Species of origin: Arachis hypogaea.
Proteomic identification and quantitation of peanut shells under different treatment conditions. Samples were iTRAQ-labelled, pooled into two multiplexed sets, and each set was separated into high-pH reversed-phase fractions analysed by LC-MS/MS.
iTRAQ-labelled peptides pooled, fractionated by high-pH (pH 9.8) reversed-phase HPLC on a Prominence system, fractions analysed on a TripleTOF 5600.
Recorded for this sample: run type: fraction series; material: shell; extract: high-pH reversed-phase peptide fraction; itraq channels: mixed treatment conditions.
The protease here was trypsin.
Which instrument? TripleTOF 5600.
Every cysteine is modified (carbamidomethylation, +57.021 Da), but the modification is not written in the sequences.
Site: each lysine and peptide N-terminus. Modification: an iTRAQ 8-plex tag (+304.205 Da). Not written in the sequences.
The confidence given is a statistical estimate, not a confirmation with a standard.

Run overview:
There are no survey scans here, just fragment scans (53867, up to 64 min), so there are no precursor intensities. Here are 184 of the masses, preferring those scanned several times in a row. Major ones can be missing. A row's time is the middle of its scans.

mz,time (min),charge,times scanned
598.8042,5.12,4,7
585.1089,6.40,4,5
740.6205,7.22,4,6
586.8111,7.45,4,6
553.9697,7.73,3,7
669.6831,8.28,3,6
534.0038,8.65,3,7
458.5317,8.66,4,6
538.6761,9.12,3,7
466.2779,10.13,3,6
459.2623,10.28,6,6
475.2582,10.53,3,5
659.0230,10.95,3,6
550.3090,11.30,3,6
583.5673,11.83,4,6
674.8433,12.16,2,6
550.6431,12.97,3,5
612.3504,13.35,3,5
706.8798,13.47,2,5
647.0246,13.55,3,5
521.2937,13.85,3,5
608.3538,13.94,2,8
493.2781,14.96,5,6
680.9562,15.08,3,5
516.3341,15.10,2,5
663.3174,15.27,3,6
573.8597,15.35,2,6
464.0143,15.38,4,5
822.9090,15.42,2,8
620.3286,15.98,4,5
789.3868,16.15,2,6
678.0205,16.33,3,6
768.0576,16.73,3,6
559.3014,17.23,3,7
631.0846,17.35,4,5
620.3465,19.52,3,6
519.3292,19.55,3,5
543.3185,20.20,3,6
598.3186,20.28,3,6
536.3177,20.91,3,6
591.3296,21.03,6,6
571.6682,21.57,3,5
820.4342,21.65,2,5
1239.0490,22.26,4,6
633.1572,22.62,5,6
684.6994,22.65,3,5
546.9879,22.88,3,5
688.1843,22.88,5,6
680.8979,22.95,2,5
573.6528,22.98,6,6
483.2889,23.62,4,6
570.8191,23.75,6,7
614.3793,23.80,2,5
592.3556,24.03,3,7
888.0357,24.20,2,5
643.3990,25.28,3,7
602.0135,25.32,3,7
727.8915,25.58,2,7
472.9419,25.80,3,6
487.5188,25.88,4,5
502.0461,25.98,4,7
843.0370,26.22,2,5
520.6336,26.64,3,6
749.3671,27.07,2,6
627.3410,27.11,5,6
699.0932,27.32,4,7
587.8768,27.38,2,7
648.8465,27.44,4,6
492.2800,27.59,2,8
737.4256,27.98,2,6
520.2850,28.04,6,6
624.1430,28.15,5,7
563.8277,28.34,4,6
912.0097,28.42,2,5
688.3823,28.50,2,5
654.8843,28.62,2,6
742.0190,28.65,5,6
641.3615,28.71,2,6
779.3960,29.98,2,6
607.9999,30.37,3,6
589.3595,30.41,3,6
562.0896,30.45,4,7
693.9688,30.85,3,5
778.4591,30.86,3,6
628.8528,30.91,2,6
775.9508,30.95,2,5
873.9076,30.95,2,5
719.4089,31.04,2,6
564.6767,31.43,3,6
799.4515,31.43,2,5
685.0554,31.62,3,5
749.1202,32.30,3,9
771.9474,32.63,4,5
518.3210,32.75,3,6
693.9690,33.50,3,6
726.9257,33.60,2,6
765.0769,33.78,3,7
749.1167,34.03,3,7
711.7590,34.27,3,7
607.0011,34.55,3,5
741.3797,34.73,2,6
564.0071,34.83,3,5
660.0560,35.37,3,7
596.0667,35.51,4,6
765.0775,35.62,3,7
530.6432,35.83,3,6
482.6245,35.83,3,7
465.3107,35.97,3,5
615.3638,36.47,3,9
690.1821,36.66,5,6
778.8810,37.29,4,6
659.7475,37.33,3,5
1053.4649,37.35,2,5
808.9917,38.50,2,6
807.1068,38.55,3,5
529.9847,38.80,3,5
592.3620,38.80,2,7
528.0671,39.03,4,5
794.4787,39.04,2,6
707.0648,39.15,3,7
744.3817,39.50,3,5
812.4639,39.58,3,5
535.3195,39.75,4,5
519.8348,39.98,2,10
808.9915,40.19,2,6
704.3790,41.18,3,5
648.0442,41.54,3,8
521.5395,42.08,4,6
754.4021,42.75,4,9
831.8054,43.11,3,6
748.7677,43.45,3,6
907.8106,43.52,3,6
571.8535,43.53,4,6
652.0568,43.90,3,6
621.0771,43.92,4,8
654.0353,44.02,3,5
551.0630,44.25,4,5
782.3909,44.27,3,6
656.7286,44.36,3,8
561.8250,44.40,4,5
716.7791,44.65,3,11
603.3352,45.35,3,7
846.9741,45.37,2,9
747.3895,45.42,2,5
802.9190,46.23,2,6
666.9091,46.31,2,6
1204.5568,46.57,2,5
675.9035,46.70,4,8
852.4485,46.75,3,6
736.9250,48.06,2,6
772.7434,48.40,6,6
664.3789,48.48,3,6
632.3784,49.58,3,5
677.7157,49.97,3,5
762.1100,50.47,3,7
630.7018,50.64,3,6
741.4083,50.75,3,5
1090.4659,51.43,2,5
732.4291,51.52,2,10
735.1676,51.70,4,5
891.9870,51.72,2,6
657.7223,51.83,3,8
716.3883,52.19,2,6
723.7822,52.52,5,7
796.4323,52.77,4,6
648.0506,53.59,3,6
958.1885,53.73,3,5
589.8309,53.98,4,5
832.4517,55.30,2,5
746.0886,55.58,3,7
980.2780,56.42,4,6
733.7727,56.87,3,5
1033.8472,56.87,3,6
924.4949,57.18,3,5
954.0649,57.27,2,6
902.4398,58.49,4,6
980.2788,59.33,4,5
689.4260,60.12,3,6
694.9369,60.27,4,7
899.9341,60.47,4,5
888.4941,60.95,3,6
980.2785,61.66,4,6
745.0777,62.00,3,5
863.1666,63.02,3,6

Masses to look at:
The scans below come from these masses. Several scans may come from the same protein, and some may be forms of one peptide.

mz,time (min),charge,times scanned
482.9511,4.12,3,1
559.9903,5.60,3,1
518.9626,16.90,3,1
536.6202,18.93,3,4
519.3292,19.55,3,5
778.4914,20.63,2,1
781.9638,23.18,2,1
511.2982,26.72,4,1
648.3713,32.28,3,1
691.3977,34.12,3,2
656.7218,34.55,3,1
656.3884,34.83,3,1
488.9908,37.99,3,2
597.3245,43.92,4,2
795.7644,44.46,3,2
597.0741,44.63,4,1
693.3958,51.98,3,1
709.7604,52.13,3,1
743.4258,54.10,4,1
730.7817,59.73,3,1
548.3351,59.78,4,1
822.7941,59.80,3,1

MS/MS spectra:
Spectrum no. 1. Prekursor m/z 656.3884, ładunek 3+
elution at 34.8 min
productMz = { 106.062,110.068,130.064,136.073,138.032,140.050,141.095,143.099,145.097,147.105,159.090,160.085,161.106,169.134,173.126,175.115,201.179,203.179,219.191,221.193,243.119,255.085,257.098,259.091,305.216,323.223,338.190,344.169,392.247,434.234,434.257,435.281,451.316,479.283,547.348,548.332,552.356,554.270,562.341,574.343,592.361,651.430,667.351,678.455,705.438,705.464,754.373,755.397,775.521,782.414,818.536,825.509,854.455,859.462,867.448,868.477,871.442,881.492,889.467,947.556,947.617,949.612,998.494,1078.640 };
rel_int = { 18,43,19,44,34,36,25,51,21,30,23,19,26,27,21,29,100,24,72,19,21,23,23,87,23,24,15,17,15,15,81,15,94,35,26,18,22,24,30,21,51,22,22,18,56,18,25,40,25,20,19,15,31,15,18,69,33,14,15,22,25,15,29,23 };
Ion assignments:
* 305.216 = intact tag
* 392.247 = b1
* 451.316 = y1
* 479.283 = b2
* 562.341 = y2-NH3
* 574.343 = b3-H2O
* 592.361 = b3
* 678.455 = y3
* 705.438 = b4
* 818.536 = b5
* 947.556 = b6
Peptide call: SSLLLEMNPVQK, near certain, 99%
From: glutathione transferase (Ahy_A07g036942, A0A445CHG4)

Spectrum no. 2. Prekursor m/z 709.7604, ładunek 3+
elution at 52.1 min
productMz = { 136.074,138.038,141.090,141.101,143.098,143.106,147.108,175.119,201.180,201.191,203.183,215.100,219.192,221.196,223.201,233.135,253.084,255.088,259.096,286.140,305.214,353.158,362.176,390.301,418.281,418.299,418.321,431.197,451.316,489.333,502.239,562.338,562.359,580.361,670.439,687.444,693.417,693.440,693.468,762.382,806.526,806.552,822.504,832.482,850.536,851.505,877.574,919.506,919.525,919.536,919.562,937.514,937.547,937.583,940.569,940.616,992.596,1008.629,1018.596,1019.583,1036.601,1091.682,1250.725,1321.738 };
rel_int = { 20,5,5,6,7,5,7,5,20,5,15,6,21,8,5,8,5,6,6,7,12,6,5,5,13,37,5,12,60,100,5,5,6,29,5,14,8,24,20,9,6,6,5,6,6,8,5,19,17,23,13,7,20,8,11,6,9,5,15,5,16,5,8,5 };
Ion assignments:
* 136.074 = Imm-Y
* 286.140 = int. VDA
* 305.214 = intact tag
* 390.301 = a1
* 418.299 = b1
* 451.316 = y1
* 489.333 = b2
* 562.359 = y2-H2O
* 580.361 = y2
* 687.444 = b4
* 693.440 = y3
* 806.526 = y4
* 832.482 = b5-H2O
* 877.574 = y5
* 919.525 = b6-H2O
* 937.514 = b6
* 992.596 = y6
* 1018.596 = b7-H2O
* 1036.601 = b7
* 1091.682 = y7
* 1321.738 = b10
Peptide call: LAPTYSVVDAILEK, near certain, 99%
From: Serine/threonine-protein phosphatase (Ahy_B03g067224, A0A445A6G8)

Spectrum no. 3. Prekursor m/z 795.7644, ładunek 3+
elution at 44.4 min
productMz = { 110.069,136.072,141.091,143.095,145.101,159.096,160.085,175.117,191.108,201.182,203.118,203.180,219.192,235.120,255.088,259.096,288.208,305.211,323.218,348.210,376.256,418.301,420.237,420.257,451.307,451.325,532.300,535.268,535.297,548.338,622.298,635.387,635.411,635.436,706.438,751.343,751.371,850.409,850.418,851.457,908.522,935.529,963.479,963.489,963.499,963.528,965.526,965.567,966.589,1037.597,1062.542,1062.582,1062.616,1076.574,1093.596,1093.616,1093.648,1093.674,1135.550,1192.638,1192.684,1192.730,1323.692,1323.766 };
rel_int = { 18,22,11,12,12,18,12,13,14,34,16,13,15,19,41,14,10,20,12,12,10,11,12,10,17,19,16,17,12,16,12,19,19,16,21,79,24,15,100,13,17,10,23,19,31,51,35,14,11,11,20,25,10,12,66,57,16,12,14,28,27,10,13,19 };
Ion assignments:
* 110.069 = Imm-H
* 175.117 = y1
* 288.208 = y2
* 305.211 = intact tag
* 420.237 = b1
* 535.268 = b2
* 622.298 = b3
* 635.387 = y5
* 706.438 = y6
* 751.343 = b4
* 850.409 = b5
* 908.522 = y8
* 963.489 = b6
* 965.526 = y9
* 1062.542 = b7
* 1076.574 = y11-NH3
* 1093.596 = y11
* 1192.684 = y12
* 1323.692 = y13
Peptide call: DDSEVLVMVGAGAMAPHLIR, near certain, 99%
From: Ornithine cyclodeaminase (Ahy_A09g046137, A0A445BNY0)

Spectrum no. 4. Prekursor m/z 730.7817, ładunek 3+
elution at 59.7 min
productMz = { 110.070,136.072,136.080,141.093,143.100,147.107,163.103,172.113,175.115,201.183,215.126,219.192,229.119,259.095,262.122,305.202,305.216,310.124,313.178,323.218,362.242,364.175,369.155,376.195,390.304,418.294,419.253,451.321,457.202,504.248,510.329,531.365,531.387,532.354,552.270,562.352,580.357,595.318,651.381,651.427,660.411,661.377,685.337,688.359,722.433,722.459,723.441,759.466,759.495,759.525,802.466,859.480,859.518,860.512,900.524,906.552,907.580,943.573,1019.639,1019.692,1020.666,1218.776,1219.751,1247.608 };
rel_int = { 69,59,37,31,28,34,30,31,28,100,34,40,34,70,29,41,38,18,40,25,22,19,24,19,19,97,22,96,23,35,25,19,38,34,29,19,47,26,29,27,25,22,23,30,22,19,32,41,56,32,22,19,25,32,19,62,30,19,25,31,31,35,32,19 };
Ion assignments:
* 110.070 = Imm-H
* 390.304 = a1
* 418.294 = b1
* 451.321 = y1
* 531.387 = b2
* 562.352 = y2-H2O
* 580.357 = y2
* 722.433 = y4
* 759.495 = b4
* 859.480 = y5
* 906.552 = b5
* 1019.639 = b6
Peptide call: LILDFIQAIHAAEK, near certain, 99%
From: MICOS complex subunit MIC60 (Ahy_A03g011917, A0A445DS28)

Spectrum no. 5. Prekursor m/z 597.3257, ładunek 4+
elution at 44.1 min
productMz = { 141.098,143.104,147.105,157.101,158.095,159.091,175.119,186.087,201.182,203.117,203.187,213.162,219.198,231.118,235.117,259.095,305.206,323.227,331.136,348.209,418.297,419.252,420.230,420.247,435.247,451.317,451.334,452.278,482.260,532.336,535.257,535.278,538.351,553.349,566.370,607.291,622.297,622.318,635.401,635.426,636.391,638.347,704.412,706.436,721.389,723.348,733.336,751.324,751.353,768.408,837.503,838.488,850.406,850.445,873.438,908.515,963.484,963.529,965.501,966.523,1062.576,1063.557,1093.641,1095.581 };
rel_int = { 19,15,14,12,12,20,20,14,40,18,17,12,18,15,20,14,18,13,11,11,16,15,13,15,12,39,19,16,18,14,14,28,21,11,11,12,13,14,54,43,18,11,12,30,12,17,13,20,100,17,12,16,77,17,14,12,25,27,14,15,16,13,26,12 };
Ion assignments:
* 158.095 = y1-NH3
* 175.119 = y1
* 186.087 = int. GAG
* 420.247 = b1
* 535.257 = b2
* 538.351 = y4
* 622.297 = b3
* 635.401 = y5
* 706.436 = y6
* 723.348 = a4
* 733.336 = b4-H2O
* 751.353 = b4
* 850.406 = b5
* 908.515 = y8
* 963.484 = b6
* 1062.576 = b7
Peptide call: DDSEVLVMVGAGAMAPHLIR with an M+1 precursor, near certain, 99%
From: Ornithine cyclodeaminase (Ahy_A09g046137, A0A445BNY0)

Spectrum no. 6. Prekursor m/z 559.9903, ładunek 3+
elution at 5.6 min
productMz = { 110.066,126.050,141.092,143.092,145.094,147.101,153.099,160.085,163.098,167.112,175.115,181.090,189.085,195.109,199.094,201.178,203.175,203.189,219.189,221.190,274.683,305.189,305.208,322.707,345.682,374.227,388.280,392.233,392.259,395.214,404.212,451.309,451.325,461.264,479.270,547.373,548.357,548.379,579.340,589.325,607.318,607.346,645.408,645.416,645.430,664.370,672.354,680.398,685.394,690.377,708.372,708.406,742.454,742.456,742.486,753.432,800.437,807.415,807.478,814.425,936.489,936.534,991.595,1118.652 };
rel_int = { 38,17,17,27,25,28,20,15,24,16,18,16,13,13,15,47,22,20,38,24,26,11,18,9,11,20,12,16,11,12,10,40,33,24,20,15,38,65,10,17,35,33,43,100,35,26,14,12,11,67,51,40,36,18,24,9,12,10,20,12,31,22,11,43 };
Ion assignments:
* 451.325 = y1
* 461.264 = b2-H2O
* 479.270 = b2
* 548.379 = y2
* 579.340 = a3
* 589.325 = b3-H2O
* 607.346 = b3
* 645.430 = y3
* 680.398 = a4
* 690.377 = b4-H2O
* 708.372 = b4
* 742.486 = y4
* 936.489 = b6
Peptide call: SSQTVEPPPK, near certain, 99%
From: RRM domain-containing protein (Ahy_B06g083775, A0A444YQM0)

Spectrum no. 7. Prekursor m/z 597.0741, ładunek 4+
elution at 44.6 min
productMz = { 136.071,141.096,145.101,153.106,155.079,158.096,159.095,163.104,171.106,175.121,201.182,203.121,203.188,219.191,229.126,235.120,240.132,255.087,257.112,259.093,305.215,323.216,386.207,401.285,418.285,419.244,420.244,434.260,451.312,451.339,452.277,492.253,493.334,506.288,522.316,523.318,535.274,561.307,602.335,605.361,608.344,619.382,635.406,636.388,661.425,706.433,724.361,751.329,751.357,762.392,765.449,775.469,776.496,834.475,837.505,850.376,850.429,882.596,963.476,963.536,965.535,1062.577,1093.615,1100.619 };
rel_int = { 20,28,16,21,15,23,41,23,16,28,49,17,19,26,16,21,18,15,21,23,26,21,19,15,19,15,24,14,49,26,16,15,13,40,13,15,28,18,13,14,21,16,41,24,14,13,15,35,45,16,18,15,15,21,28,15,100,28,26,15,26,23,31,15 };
Same neutral mass as scan 3, in a different charge state and at about the same time. Shared peaks include that scan's b2, b4, b5, b6, y1, y6, y9 and y11.
Ion assignments:
* 158.096 = y1-NH3
* 175.121 = y1
* 305.215 = intact tag
* 401.285 = y3
* 419.244 = y7++
* 420.244 = b1
* 535.274 = b2
* 635.406 = y5
* 706.433 = y6
* 751.329 = b4
* 850.429 = b5
* 963.476 = b6
* 965.535 = y9
* 1062.577 = b7
* 1093.615 = y11
Peptide call: DDSEVLVMVGAGAMAPHLIR, near certain, 99%
From: Ornithine cyclodeaminase (Ahy_A09g046137, A0A445BNY0)

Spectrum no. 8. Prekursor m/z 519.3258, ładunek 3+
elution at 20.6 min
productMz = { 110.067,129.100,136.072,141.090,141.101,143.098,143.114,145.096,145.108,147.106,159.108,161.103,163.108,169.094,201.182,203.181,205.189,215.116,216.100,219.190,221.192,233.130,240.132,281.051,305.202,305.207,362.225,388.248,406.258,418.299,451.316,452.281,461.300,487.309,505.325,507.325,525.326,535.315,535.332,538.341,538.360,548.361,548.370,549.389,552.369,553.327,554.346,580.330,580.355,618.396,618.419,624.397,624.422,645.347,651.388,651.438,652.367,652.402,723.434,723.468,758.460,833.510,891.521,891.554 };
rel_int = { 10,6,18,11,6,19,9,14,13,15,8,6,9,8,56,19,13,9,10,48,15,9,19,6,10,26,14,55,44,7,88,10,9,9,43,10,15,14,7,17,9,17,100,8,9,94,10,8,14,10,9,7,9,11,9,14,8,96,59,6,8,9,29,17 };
Ion assignments:
* 406.258 = b1
* 451.316 = y1
* 525.326 = a2
* 535.315 = b2-H2O
* 548.370 = y2
* 553.327 = b2
* 624.397 = a3
* 652.402 = b3
* 723.434 = b4
* 891.521 = b6-H2O
Peptide call: TFVAVSVPK, near certain, 99%
From: Small ribosomal subunit protein uS17c (Ahy_A06g027060, A0A445CMH6)

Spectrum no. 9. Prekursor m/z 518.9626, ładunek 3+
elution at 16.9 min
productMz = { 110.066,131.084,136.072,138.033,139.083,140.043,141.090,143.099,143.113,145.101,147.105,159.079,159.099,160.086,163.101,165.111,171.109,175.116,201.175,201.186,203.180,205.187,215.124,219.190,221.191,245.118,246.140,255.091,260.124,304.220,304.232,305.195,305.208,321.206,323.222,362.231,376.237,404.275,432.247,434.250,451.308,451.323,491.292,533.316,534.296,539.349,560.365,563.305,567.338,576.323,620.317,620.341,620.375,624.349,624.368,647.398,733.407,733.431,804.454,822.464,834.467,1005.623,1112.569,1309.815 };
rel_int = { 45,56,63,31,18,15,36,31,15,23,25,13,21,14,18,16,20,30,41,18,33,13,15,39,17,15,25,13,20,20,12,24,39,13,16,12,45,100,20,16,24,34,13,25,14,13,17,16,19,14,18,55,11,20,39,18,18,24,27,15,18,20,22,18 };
Ion assignments:
* 175.116 = y1
* 260.124 = int. STA
* 404.275 = b1
* 539.349 = a2
* 567.338 = b2
* 620.341 = y6
* 624.368 = b3
* 733.431 = y7
* 804.454 = b5-H2O
* 822.464 = b5
* 834.467 = y8
Peptide call: VYGPTLSTAVSR, near certain, 99%
From: glutathione transferase (GST, C7F8A3)

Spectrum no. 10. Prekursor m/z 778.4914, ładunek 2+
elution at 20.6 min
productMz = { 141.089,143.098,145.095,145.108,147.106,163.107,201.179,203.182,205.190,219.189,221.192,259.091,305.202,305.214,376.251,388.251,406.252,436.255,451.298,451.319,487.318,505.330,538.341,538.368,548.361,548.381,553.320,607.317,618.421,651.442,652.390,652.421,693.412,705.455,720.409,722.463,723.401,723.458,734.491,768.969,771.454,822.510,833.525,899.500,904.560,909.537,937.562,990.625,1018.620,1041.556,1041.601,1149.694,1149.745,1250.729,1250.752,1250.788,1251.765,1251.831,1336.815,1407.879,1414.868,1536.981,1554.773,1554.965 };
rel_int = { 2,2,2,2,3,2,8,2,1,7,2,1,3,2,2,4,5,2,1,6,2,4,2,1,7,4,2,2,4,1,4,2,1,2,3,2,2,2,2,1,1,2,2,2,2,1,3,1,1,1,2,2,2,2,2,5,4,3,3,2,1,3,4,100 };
The same neutral mass as scan 8, in a different charge state and at about the same time. The peaks in common include that scan's b1, b2, b3, y1 and y2.
Ion assignments:
* 406.252 = b1
* 451.319 = y1
* 548.381 = y2
* 553.320 = b2
* 652.390 = b3
* 822.510 = b5
* 833.525 = y5
* 904.560 = y6
* 909.537 = b6
Peptide call: TFVAVSVPK, very likely, 90%
From: Small ribosomal subunit protein uS17c (Ahy_A06g027060, A0A445CMH6)

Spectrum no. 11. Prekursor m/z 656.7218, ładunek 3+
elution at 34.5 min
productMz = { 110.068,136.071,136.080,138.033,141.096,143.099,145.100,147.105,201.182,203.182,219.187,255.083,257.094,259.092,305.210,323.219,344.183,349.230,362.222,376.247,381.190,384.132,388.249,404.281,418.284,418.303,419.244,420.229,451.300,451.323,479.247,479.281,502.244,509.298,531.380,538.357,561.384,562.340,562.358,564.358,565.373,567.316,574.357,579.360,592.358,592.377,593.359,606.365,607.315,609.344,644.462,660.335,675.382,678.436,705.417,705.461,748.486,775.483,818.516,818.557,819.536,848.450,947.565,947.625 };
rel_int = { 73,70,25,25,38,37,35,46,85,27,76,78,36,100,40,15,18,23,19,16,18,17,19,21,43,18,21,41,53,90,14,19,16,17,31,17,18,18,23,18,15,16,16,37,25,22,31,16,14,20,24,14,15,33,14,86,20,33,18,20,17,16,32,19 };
Ion assignments:
* 305.210 = intact tag
* 388.249 = y4++
* 451.323 = y1
* 479.281 = b2
* 562.358 = y2-NH3
* 564.358 = a3
* 574.357 = b3-H2O
* 592.358 = b3
* 593.359 = b3 13C
* 678.436 = y3
* 775.483 = y4
* 818.516 = b5
* 947.565 = b6
Peptide call: SSLLLEMNPVQK with an M+1 precursor, likely, 80% / SSLLLEMN(+0.98)PVQK, long shot, 20%
Deamidation and a 13C precursor both add about 1 Da.
From: glutathione transferase (Ahy_A07g036942, A0A445CHG4)

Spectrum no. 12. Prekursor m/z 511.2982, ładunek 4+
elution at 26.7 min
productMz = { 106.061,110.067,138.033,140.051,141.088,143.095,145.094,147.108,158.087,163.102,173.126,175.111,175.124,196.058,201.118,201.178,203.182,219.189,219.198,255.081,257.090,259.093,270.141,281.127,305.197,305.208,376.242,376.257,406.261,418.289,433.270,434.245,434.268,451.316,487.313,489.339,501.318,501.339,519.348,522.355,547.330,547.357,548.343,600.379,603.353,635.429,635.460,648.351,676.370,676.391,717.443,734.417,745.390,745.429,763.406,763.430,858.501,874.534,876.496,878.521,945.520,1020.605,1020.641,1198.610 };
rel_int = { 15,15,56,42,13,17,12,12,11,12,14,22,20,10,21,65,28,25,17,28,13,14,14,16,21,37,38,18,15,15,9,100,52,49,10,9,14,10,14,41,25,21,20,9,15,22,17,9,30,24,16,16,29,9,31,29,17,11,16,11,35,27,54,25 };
Ion assignments: no assignments
Peptide call: no confident match

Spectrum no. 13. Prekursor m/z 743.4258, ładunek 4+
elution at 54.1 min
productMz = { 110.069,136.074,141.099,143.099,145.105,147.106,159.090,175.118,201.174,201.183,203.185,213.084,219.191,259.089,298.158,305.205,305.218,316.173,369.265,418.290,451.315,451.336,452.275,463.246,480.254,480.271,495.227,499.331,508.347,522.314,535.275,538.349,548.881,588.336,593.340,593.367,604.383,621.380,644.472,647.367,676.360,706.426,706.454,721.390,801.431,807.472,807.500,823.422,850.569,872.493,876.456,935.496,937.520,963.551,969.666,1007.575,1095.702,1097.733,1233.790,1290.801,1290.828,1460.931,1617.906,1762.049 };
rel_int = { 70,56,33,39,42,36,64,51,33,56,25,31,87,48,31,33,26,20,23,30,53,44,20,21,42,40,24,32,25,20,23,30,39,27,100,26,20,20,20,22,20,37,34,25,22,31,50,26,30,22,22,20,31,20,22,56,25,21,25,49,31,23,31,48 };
Ion assignments:
* 110.069 = Imm-H
* 159.090 = Imm-W
* 175.118 = y1
* 369.265 = b1++
* 480.254 = y4
* 499.331 = b3++
* 548.881 = b4++
* 593.340 = y5
* 706.426 = y6
* 807.472 = y7
* 969.666 = a3
* 1233.790 = b5
* 1290.801 = b6
* 1460.931 = b8
* 1762.049 = b10
Peptide call: KIFVHGLGWDTTAETLISAFR, near certain, 99%
From: RRM domain-containing protein (Ahy_B06g083775, A0A444YQM0)

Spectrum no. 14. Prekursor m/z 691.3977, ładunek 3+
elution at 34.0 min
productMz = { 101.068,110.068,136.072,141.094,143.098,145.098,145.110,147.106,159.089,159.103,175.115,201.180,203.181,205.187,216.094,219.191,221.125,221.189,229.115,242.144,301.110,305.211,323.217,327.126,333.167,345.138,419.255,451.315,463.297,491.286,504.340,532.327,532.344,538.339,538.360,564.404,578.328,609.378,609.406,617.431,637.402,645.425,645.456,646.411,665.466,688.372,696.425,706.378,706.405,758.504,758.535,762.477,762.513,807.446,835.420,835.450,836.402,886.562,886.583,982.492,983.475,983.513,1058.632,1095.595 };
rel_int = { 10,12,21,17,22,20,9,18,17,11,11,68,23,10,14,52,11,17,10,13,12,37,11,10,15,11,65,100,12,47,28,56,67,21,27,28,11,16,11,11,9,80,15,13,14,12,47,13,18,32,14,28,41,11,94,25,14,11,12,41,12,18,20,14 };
Ion assignments:
* 159.089 = Imm-W
* 305.211 = intact tag
* 345.138 = int. SQE
* 451.315 = y1
* 463.297 = a1
* 491.286 = b1
* 564.404 = y2
* 578.328 = b2
* 688.372 = b3-H2O
* 706.378 = b3
* 762.513 = y4
* 835.420 = b4
* 982.492 = b5
* 1095.595 = b6
Peptide call: WSQEFLSQPTIK, near certain, 99%
From: glutathione transferase (Ahy_B03g065287, A0A445A1C6)

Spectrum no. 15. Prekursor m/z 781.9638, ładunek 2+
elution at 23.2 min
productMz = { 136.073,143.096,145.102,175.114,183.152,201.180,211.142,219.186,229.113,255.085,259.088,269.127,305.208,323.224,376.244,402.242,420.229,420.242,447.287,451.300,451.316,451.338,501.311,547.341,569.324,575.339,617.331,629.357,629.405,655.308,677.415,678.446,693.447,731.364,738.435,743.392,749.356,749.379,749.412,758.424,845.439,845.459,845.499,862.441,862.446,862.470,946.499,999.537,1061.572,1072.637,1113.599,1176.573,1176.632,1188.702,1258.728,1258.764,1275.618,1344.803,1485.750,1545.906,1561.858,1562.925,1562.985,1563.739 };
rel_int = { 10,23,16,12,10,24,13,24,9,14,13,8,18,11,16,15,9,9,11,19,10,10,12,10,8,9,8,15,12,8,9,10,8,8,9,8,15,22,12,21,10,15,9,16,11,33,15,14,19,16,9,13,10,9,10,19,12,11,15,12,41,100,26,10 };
Ion assignments:
* 136.073 = Imm-Y
* 376.244 = b1
* 447.287 = b2
* 451.316 = y1
* 547.341 = a3
* 575.339 = b3
* 678.446 = y3
* 999.537 = b6
Peptide call: AAQYFNIK, very likely, 90%
From: Sphingosine-1-phosphate lyase (Ahy_A04g017242, A0A445DAH1)

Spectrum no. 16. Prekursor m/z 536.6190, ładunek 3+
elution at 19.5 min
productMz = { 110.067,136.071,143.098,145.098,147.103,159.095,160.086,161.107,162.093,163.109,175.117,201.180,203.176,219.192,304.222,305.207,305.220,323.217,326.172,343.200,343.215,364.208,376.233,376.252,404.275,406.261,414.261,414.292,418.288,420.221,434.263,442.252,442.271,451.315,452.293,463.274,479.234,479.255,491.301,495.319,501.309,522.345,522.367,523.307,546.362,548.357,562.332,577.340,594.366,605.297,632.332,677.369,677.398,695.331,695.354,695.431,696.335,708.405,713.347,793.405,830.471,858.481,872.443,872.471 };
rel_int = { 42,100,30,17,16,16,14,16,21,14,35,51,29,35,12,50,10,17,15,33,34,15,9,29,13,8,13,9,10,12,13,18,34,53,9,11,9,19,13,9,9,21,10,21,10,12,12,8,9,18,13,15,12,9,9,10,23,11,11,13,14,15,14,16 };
Ion assignments:
* 175.117 = y1
* 343.215 = y3
* 442.271 = b1
* 577.340 = a2
* 605.297 = y5
* 793.405 = b4
* 872.443 = b5-H2O
* 872.471 = y8
Peptide call: HYMGPIFDPAR, very likely, 90%
From: PRISE-like Rossmann-fold domain-containing protein (Ahy_B01g055570, A0A445AWK5)

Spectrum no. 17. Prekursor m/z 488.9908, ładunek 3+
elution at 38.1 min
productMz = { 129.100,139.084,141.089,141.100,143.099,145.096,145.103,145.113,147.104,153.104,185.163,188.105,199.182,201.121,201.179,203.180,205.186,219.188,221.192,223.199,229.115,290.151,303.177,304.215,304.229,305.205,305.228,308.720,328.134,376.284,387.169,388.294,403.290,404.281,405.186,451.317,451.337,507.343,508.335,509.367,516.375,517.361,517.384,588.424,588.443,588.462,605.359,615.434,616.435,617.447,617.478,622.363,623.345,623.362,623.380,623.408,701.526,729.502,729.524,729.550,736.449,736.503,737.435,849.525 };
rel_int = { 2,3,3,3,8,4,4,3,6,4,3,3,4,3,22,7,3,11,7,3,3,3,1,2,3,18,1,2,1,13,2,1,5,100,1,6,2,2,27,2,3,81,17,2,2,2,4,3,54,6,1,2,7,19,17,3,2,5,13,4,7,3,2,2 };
Ion assignments:
* 303.177 = y3-H2O++
* 376.284 = a1
* 404.281 = b1
* 451.317 = y1
* 508.335 = y2
* 517.361 = b2
* 588.443 = a3
* 605.359 = y3-H2O
* 616.435 = b3
* 623.362 = y3
* 701.526 = a4
* 729.524 = b4
* 736.449 = y4
* 849.525 = y5
Peptide call: VIVLLDGK, near certain, 98%
From: Allene oxide synthase (Ahy_A07g034371, A0A445CBQ5)

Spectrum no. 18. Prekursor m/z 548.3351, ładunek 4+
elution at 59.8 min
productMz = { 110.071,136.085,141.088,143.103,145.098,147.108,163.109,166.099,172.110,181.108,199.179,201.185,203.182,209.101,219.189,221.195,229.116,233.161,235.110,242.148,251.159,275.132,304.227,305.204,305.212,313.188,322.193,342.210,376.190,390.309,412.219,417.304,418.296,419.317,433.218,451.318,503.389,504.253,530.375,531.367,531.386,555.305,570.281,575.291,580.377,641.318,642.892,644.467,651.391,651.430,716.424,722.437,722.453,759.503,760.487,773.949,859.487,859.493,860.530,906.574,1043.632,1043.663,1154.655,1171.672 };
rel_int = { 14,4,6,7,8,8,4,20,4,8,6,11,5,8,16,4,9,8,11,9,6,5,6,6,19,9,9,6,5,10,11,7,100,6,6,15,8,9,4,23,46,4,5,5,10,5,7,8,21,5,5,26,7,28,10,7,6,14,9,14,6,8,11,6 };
Same neutral mass as scan 4, at another charge and at about the same time. The peaks in common include that scan's b1, b2, b4, y1, y4 and y5.
Ion assignments:
* 110.071 = Imm-H
* 305.212 = intact tag
* 313.188 = int. IQA
* 376.190 = int. LDF
* 390.309 = a1
* 418.296 = b1
* 451.318 = y1
* 503.389 = a2
* 531.386 = b2
* 642.892 = y9++
* 644.467 = b3
* 651.391 = y3
* 716.424 = y10++
* 722.437 = y4
* 759.503 = b4
* 859.493 = y5
* 906.574 = b5
* 1043.632 = y7
* 1154.655 = y8-NH3
* 1171.672 = y8
Peptide call: LILDFIQAIHAAEK, near certain, 99%
From: MICOS complex subunit MIC60 (Ahy_A03g011917, A0A445DS28)

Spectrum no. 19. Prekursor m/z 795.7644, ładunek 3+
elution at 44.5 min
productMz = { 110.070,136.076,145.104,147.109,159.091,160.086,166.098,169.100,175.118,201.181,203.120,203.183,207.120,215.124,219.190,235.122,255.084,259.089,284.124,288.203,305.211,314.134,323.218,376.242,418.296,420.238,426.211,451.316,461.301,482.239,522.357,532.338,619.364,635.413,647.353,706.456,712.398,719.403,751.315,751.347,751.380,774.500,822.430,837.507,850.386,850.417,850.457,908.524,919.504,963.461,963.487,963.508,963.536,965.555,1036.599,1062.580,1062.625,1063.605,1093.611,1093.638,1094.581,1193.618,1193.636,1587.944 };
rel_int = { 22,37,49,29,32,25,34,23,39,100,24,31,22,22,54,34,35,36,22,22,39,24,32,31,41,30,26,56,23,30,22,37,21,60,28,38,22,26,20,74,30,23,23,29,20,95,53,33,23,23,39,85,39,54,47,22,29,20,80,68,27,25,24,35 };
Same precursor as scan 3 and at about the same time. Shared peaks include scan 3's b1, b4, b5, b6, y1, y2, y8 and y11.
Ion assignments:
* 110.070 = Imm-H
* 175.118 = y1
* 288.203 = y2
* 420.238 = b1
* 635.413 = y5
* 751.347 = b4
* 850.417 = b5
* 908.524 = y8
* 963.487 = b6
* 965.555 = y9
* 1036.599 = y10
* 1062.580 = b7
* 1093.611 = y11
* 1193.618 = b8
Peptide call: DDSEVLVMVGAGAMAPHLIR, near certain, 99%
From: Ornithine cyclodeaminase (Ahy_A09g046137, A0A445BNY0)

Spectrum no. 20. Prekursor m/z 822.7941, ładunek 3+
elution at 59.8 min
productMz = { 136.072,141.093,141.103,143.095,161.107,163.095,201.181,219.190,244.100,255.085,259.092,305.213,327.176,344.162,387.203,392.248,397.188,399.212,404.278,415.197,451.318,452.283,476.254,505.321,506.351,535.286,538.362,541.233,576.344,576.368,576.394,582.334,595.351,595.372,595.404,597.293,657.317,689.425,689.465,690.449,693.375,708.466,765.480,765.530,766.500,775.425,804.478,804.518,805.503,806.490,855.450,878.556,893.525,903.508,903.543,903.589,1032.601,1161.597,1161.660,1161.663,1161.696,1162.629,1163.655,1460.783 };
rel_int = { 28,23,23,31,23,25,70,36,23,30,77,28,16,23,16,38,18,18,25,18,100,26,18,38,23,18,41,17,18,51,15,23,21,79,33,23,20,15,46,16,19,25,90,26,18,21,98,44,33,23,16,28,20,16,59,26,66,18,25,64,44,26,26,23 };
Ion assignments:
* 305.213 = intact tag
* 392.248 = b1
* 451.318 = y1
* 505.321 = b2
* 576.368 = b3
* 595.372 = y3
* 690.449 = y4-H2O
* 708.466 = y4
* 765.480 = y5
* 804.478 = b5
* 878.556 = y6
* 903.543 = b6
* 1032.601 = b7
* 1460.783 = b11
Peptide call: SIALDVEELADQLGLGSK, near certain, 99%
From: AB hydrolase-1 domain-containing protein (Ahy_A02g005613, A0A445E760)

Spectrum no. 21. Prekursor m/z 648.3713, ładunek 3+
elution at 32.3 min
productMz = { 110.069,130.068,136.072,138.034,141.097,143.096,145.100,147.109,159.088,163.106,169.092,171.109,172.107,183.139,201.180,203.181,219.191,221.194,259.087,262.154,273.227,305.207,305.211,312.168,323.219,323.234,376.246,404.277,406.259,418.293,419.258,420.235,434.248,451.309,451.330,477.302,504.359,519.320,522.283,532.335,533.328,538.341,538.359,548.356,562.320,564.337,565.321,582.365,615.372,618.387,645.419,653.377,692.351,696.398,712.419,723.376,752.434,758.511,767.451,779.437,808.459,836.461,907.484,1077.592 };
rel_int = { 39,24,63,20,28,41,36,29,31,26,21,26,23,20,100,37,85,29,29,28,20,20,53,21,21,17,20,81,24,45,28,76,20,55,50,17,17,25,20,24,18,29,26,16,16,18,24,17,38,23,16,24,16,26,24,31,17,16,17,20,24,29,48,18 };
Ion assignments:
* 406.259 = a1
* 434.248 = b1
* 582.365 = y2
* 696.398 = y3
* 723.376 = b4
* 767.451 = y4
* 808.459 = a5
* 836.461 = b5
* 907.484 = b6
* 1077.592 = b8
Peptide call: EMTGLAIGVANMK, very likely, 90%
From: peptidylprolyl isomerase (Ahy_A06g027817, A0A445CPW1)

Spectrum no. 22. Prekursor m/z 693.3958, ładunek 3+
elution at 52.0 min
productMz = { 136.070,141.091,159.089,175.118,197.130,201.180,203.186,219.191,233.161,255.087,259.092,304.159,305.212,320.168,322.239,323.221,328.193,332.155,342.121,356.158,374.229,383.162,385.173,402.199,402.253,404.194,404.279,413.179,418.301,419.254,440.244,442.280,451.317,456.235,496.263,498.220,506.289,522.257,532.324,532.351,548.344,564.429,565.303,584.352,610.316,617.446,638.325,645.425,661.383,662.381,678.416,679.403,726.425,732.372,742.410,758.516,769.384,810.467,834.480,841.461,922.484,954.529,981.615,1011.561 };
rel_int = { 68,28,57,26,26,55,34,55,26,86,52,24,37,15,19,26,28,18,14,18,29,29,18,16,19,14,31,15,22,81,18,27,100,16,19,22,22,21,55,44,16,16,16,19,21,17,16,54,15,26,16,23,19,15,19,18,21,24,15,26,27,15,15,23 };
Ion assignments:
* 175.118 = y1
* 305.212 = intact tag
* 328.193 = b4++
* 402.253 = y4
* 442.280 = b1
* 506.289 = b8++
* 565.303 = y5
* 584.352 = b3
* 661.383 = y6-NH3
* 726.425 = b5
* 841.461 = y7
* 954.529 = y8
* 1011.561 = b8
Peptide call: HAAAAIGDLIYIYGGLR, very likely, 90%
From: Serine/threonine-protein phosphatase (Ahy_B03g067224, A0A445A6G8)

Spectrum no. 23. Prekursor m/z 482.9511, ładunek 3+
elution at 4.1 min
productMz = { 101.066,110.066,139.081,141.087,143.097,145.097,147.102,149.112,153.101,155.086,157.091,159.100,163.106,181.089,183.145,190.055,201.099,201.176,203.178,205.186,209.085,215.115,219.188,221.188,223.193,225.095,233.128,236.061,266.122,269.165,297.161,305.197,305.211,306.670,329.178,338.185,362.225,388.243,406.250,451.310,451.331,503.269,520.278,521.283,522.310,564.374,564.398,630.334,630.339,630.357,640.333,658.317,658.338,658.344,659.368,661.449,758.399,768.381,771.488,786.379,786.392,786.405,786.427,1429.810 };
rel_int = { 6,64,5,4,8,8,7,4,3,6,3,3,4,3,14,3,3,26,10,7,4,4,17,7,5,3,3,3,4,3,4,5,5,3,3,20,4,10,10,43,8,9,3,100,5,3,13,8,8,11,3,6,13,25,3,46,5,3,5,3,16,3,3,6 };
Ion assignments:
* 305.211 = intact tag
* 406.250 = b1
* 451.310 = y1
* 503.269 = b2-H2O
* 521.283 = b2
* 564.398 = y2
* 630.357 = a3
* 640.333 = b3-H2O
* 658.344 = b3
* 661.449 = y3
* 758.399 = a4
* 768.381 = b4-H2O
* 786.405 = b4
Peptide call: TDHQPIK, near certain, 98%
From: Small ribosomal subunit protein uS2 (Ahy_A10g051217, A0A445BC00)

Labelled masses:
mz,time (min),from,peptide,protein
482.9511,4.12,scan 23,TDHQPIK,Small ribosomal subunit protein uS2 (A0A445BC00)
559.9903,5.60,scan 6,SSQTVEPPPK,RRM domain-containing protein (A0A444YQM0)
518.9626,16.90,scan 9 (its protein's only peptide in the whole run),VYGPTLSTAVSR,GST (rests on one peptide)
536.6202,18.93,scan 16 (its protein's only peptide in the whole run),HYMGPIFDPAR,PRISE-like Rossmann-fold domain-containing protein (A0A445AWK5) (rests on one peptide)
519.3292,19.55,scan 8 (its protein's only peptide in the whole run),TFVAVSVPK,Small ribosomal subunit protein uS17c (A0A445CMH6) (rests on one peptide)
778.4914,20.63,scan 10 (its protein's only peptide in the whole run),TFVAVSVPK,Small ribosomal subunit protein uS17c (A0A445CMH6) (rests on one peptide)
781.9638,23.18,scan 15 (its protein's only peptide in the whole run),AAQYFNIK,Sphingosine-1-phosphate lyase (A0A445DAH1) (rests on one peptide)
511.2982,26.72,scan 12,unknown,-
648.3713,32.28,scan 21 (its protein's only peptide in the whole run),EMTGLAIGVANMK,peptidylprolyl isomerase (A0A445CPW1) (rests on one peptide)
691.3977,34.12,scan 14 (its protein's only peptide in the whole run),WSQEFLSQPTIK,glutathione transferase (A0A445A1C6) (rests on one peptide)
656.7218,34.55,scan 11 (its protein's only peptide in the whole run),SSLLLEMNPVQK with an M+1 precursor (uncertain),glutathione transferase (A0A445CHG4) (rests on one peptide)
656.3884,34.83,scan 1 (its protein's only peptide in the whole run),SSLLLEMNPVQK,glutathione transferase (A0A445CHG4) (rests on one peptide)
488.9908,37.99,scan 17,VIVLLDGK,Allene oxide synthase (A0A445CBQ5)
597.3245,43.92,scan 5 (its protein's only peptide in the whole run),DDSEVLVMVGAGAMAPHLIR with an M+1 precursor,Ornithine cyclodeaminase (A0A445BNY0) (rests on one peptide)
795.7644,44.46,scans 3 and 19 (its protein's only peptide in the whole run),DDSEVLVMVGAGAMAPHLIR,Ornithine cyclodeaminase (A0A445BNY0) (rests on one peptide)
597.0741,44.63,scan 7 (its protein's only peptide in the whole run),DDSEVLVMVGAGAMAPHLIR,Ornithine cyclodeaminase (A0A445BNY0) (rests on one peptide)
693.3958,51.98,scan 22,HAAAAIGDLIYIYGGLR,Serine/threonine-protein phosphatase (A0A445A6G8)
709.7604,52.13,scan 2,LAPTYSVVDAILEK,Serine/threonine-protein phosphatase (A0A445A6G8)
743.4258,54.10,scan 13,KIFVHGLGWDTTAETLISAFR,RRM domain-containing protein (A0A444YQM0)
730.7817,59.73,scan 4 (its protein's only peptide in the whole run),LILDFIQAIHAAEK,MICOS complex subunit MIC60 (A0A445DS28) (rests on one peptide)
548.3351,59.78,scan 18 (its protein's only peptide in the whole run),LILDFIQAIHAAEK,MICOS complex subunit MIC60 (A0A445DS28) (rests on one peptide)
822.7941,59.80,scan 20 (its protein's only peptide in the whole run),SIALDVEELADQLGLGSK,AB hydrolase-1 domain-containing protein (A0A445E760) (rests on one peptide)

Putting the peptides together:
- Scans 2 and 22: 2 peptides of Serine/threonine-protein phosphatase (Ahy_B03g067224, A0A445A6G8). These scans cover residues 76-89 and 414-430 of its 1011 residues.
- Scans 6 and 13: 2 peptides of RRM domain-containing protein (Ahy_B06g083775, A0A444YQM0). These scans cover residues 11-20 and 121-141 of its 515 residues.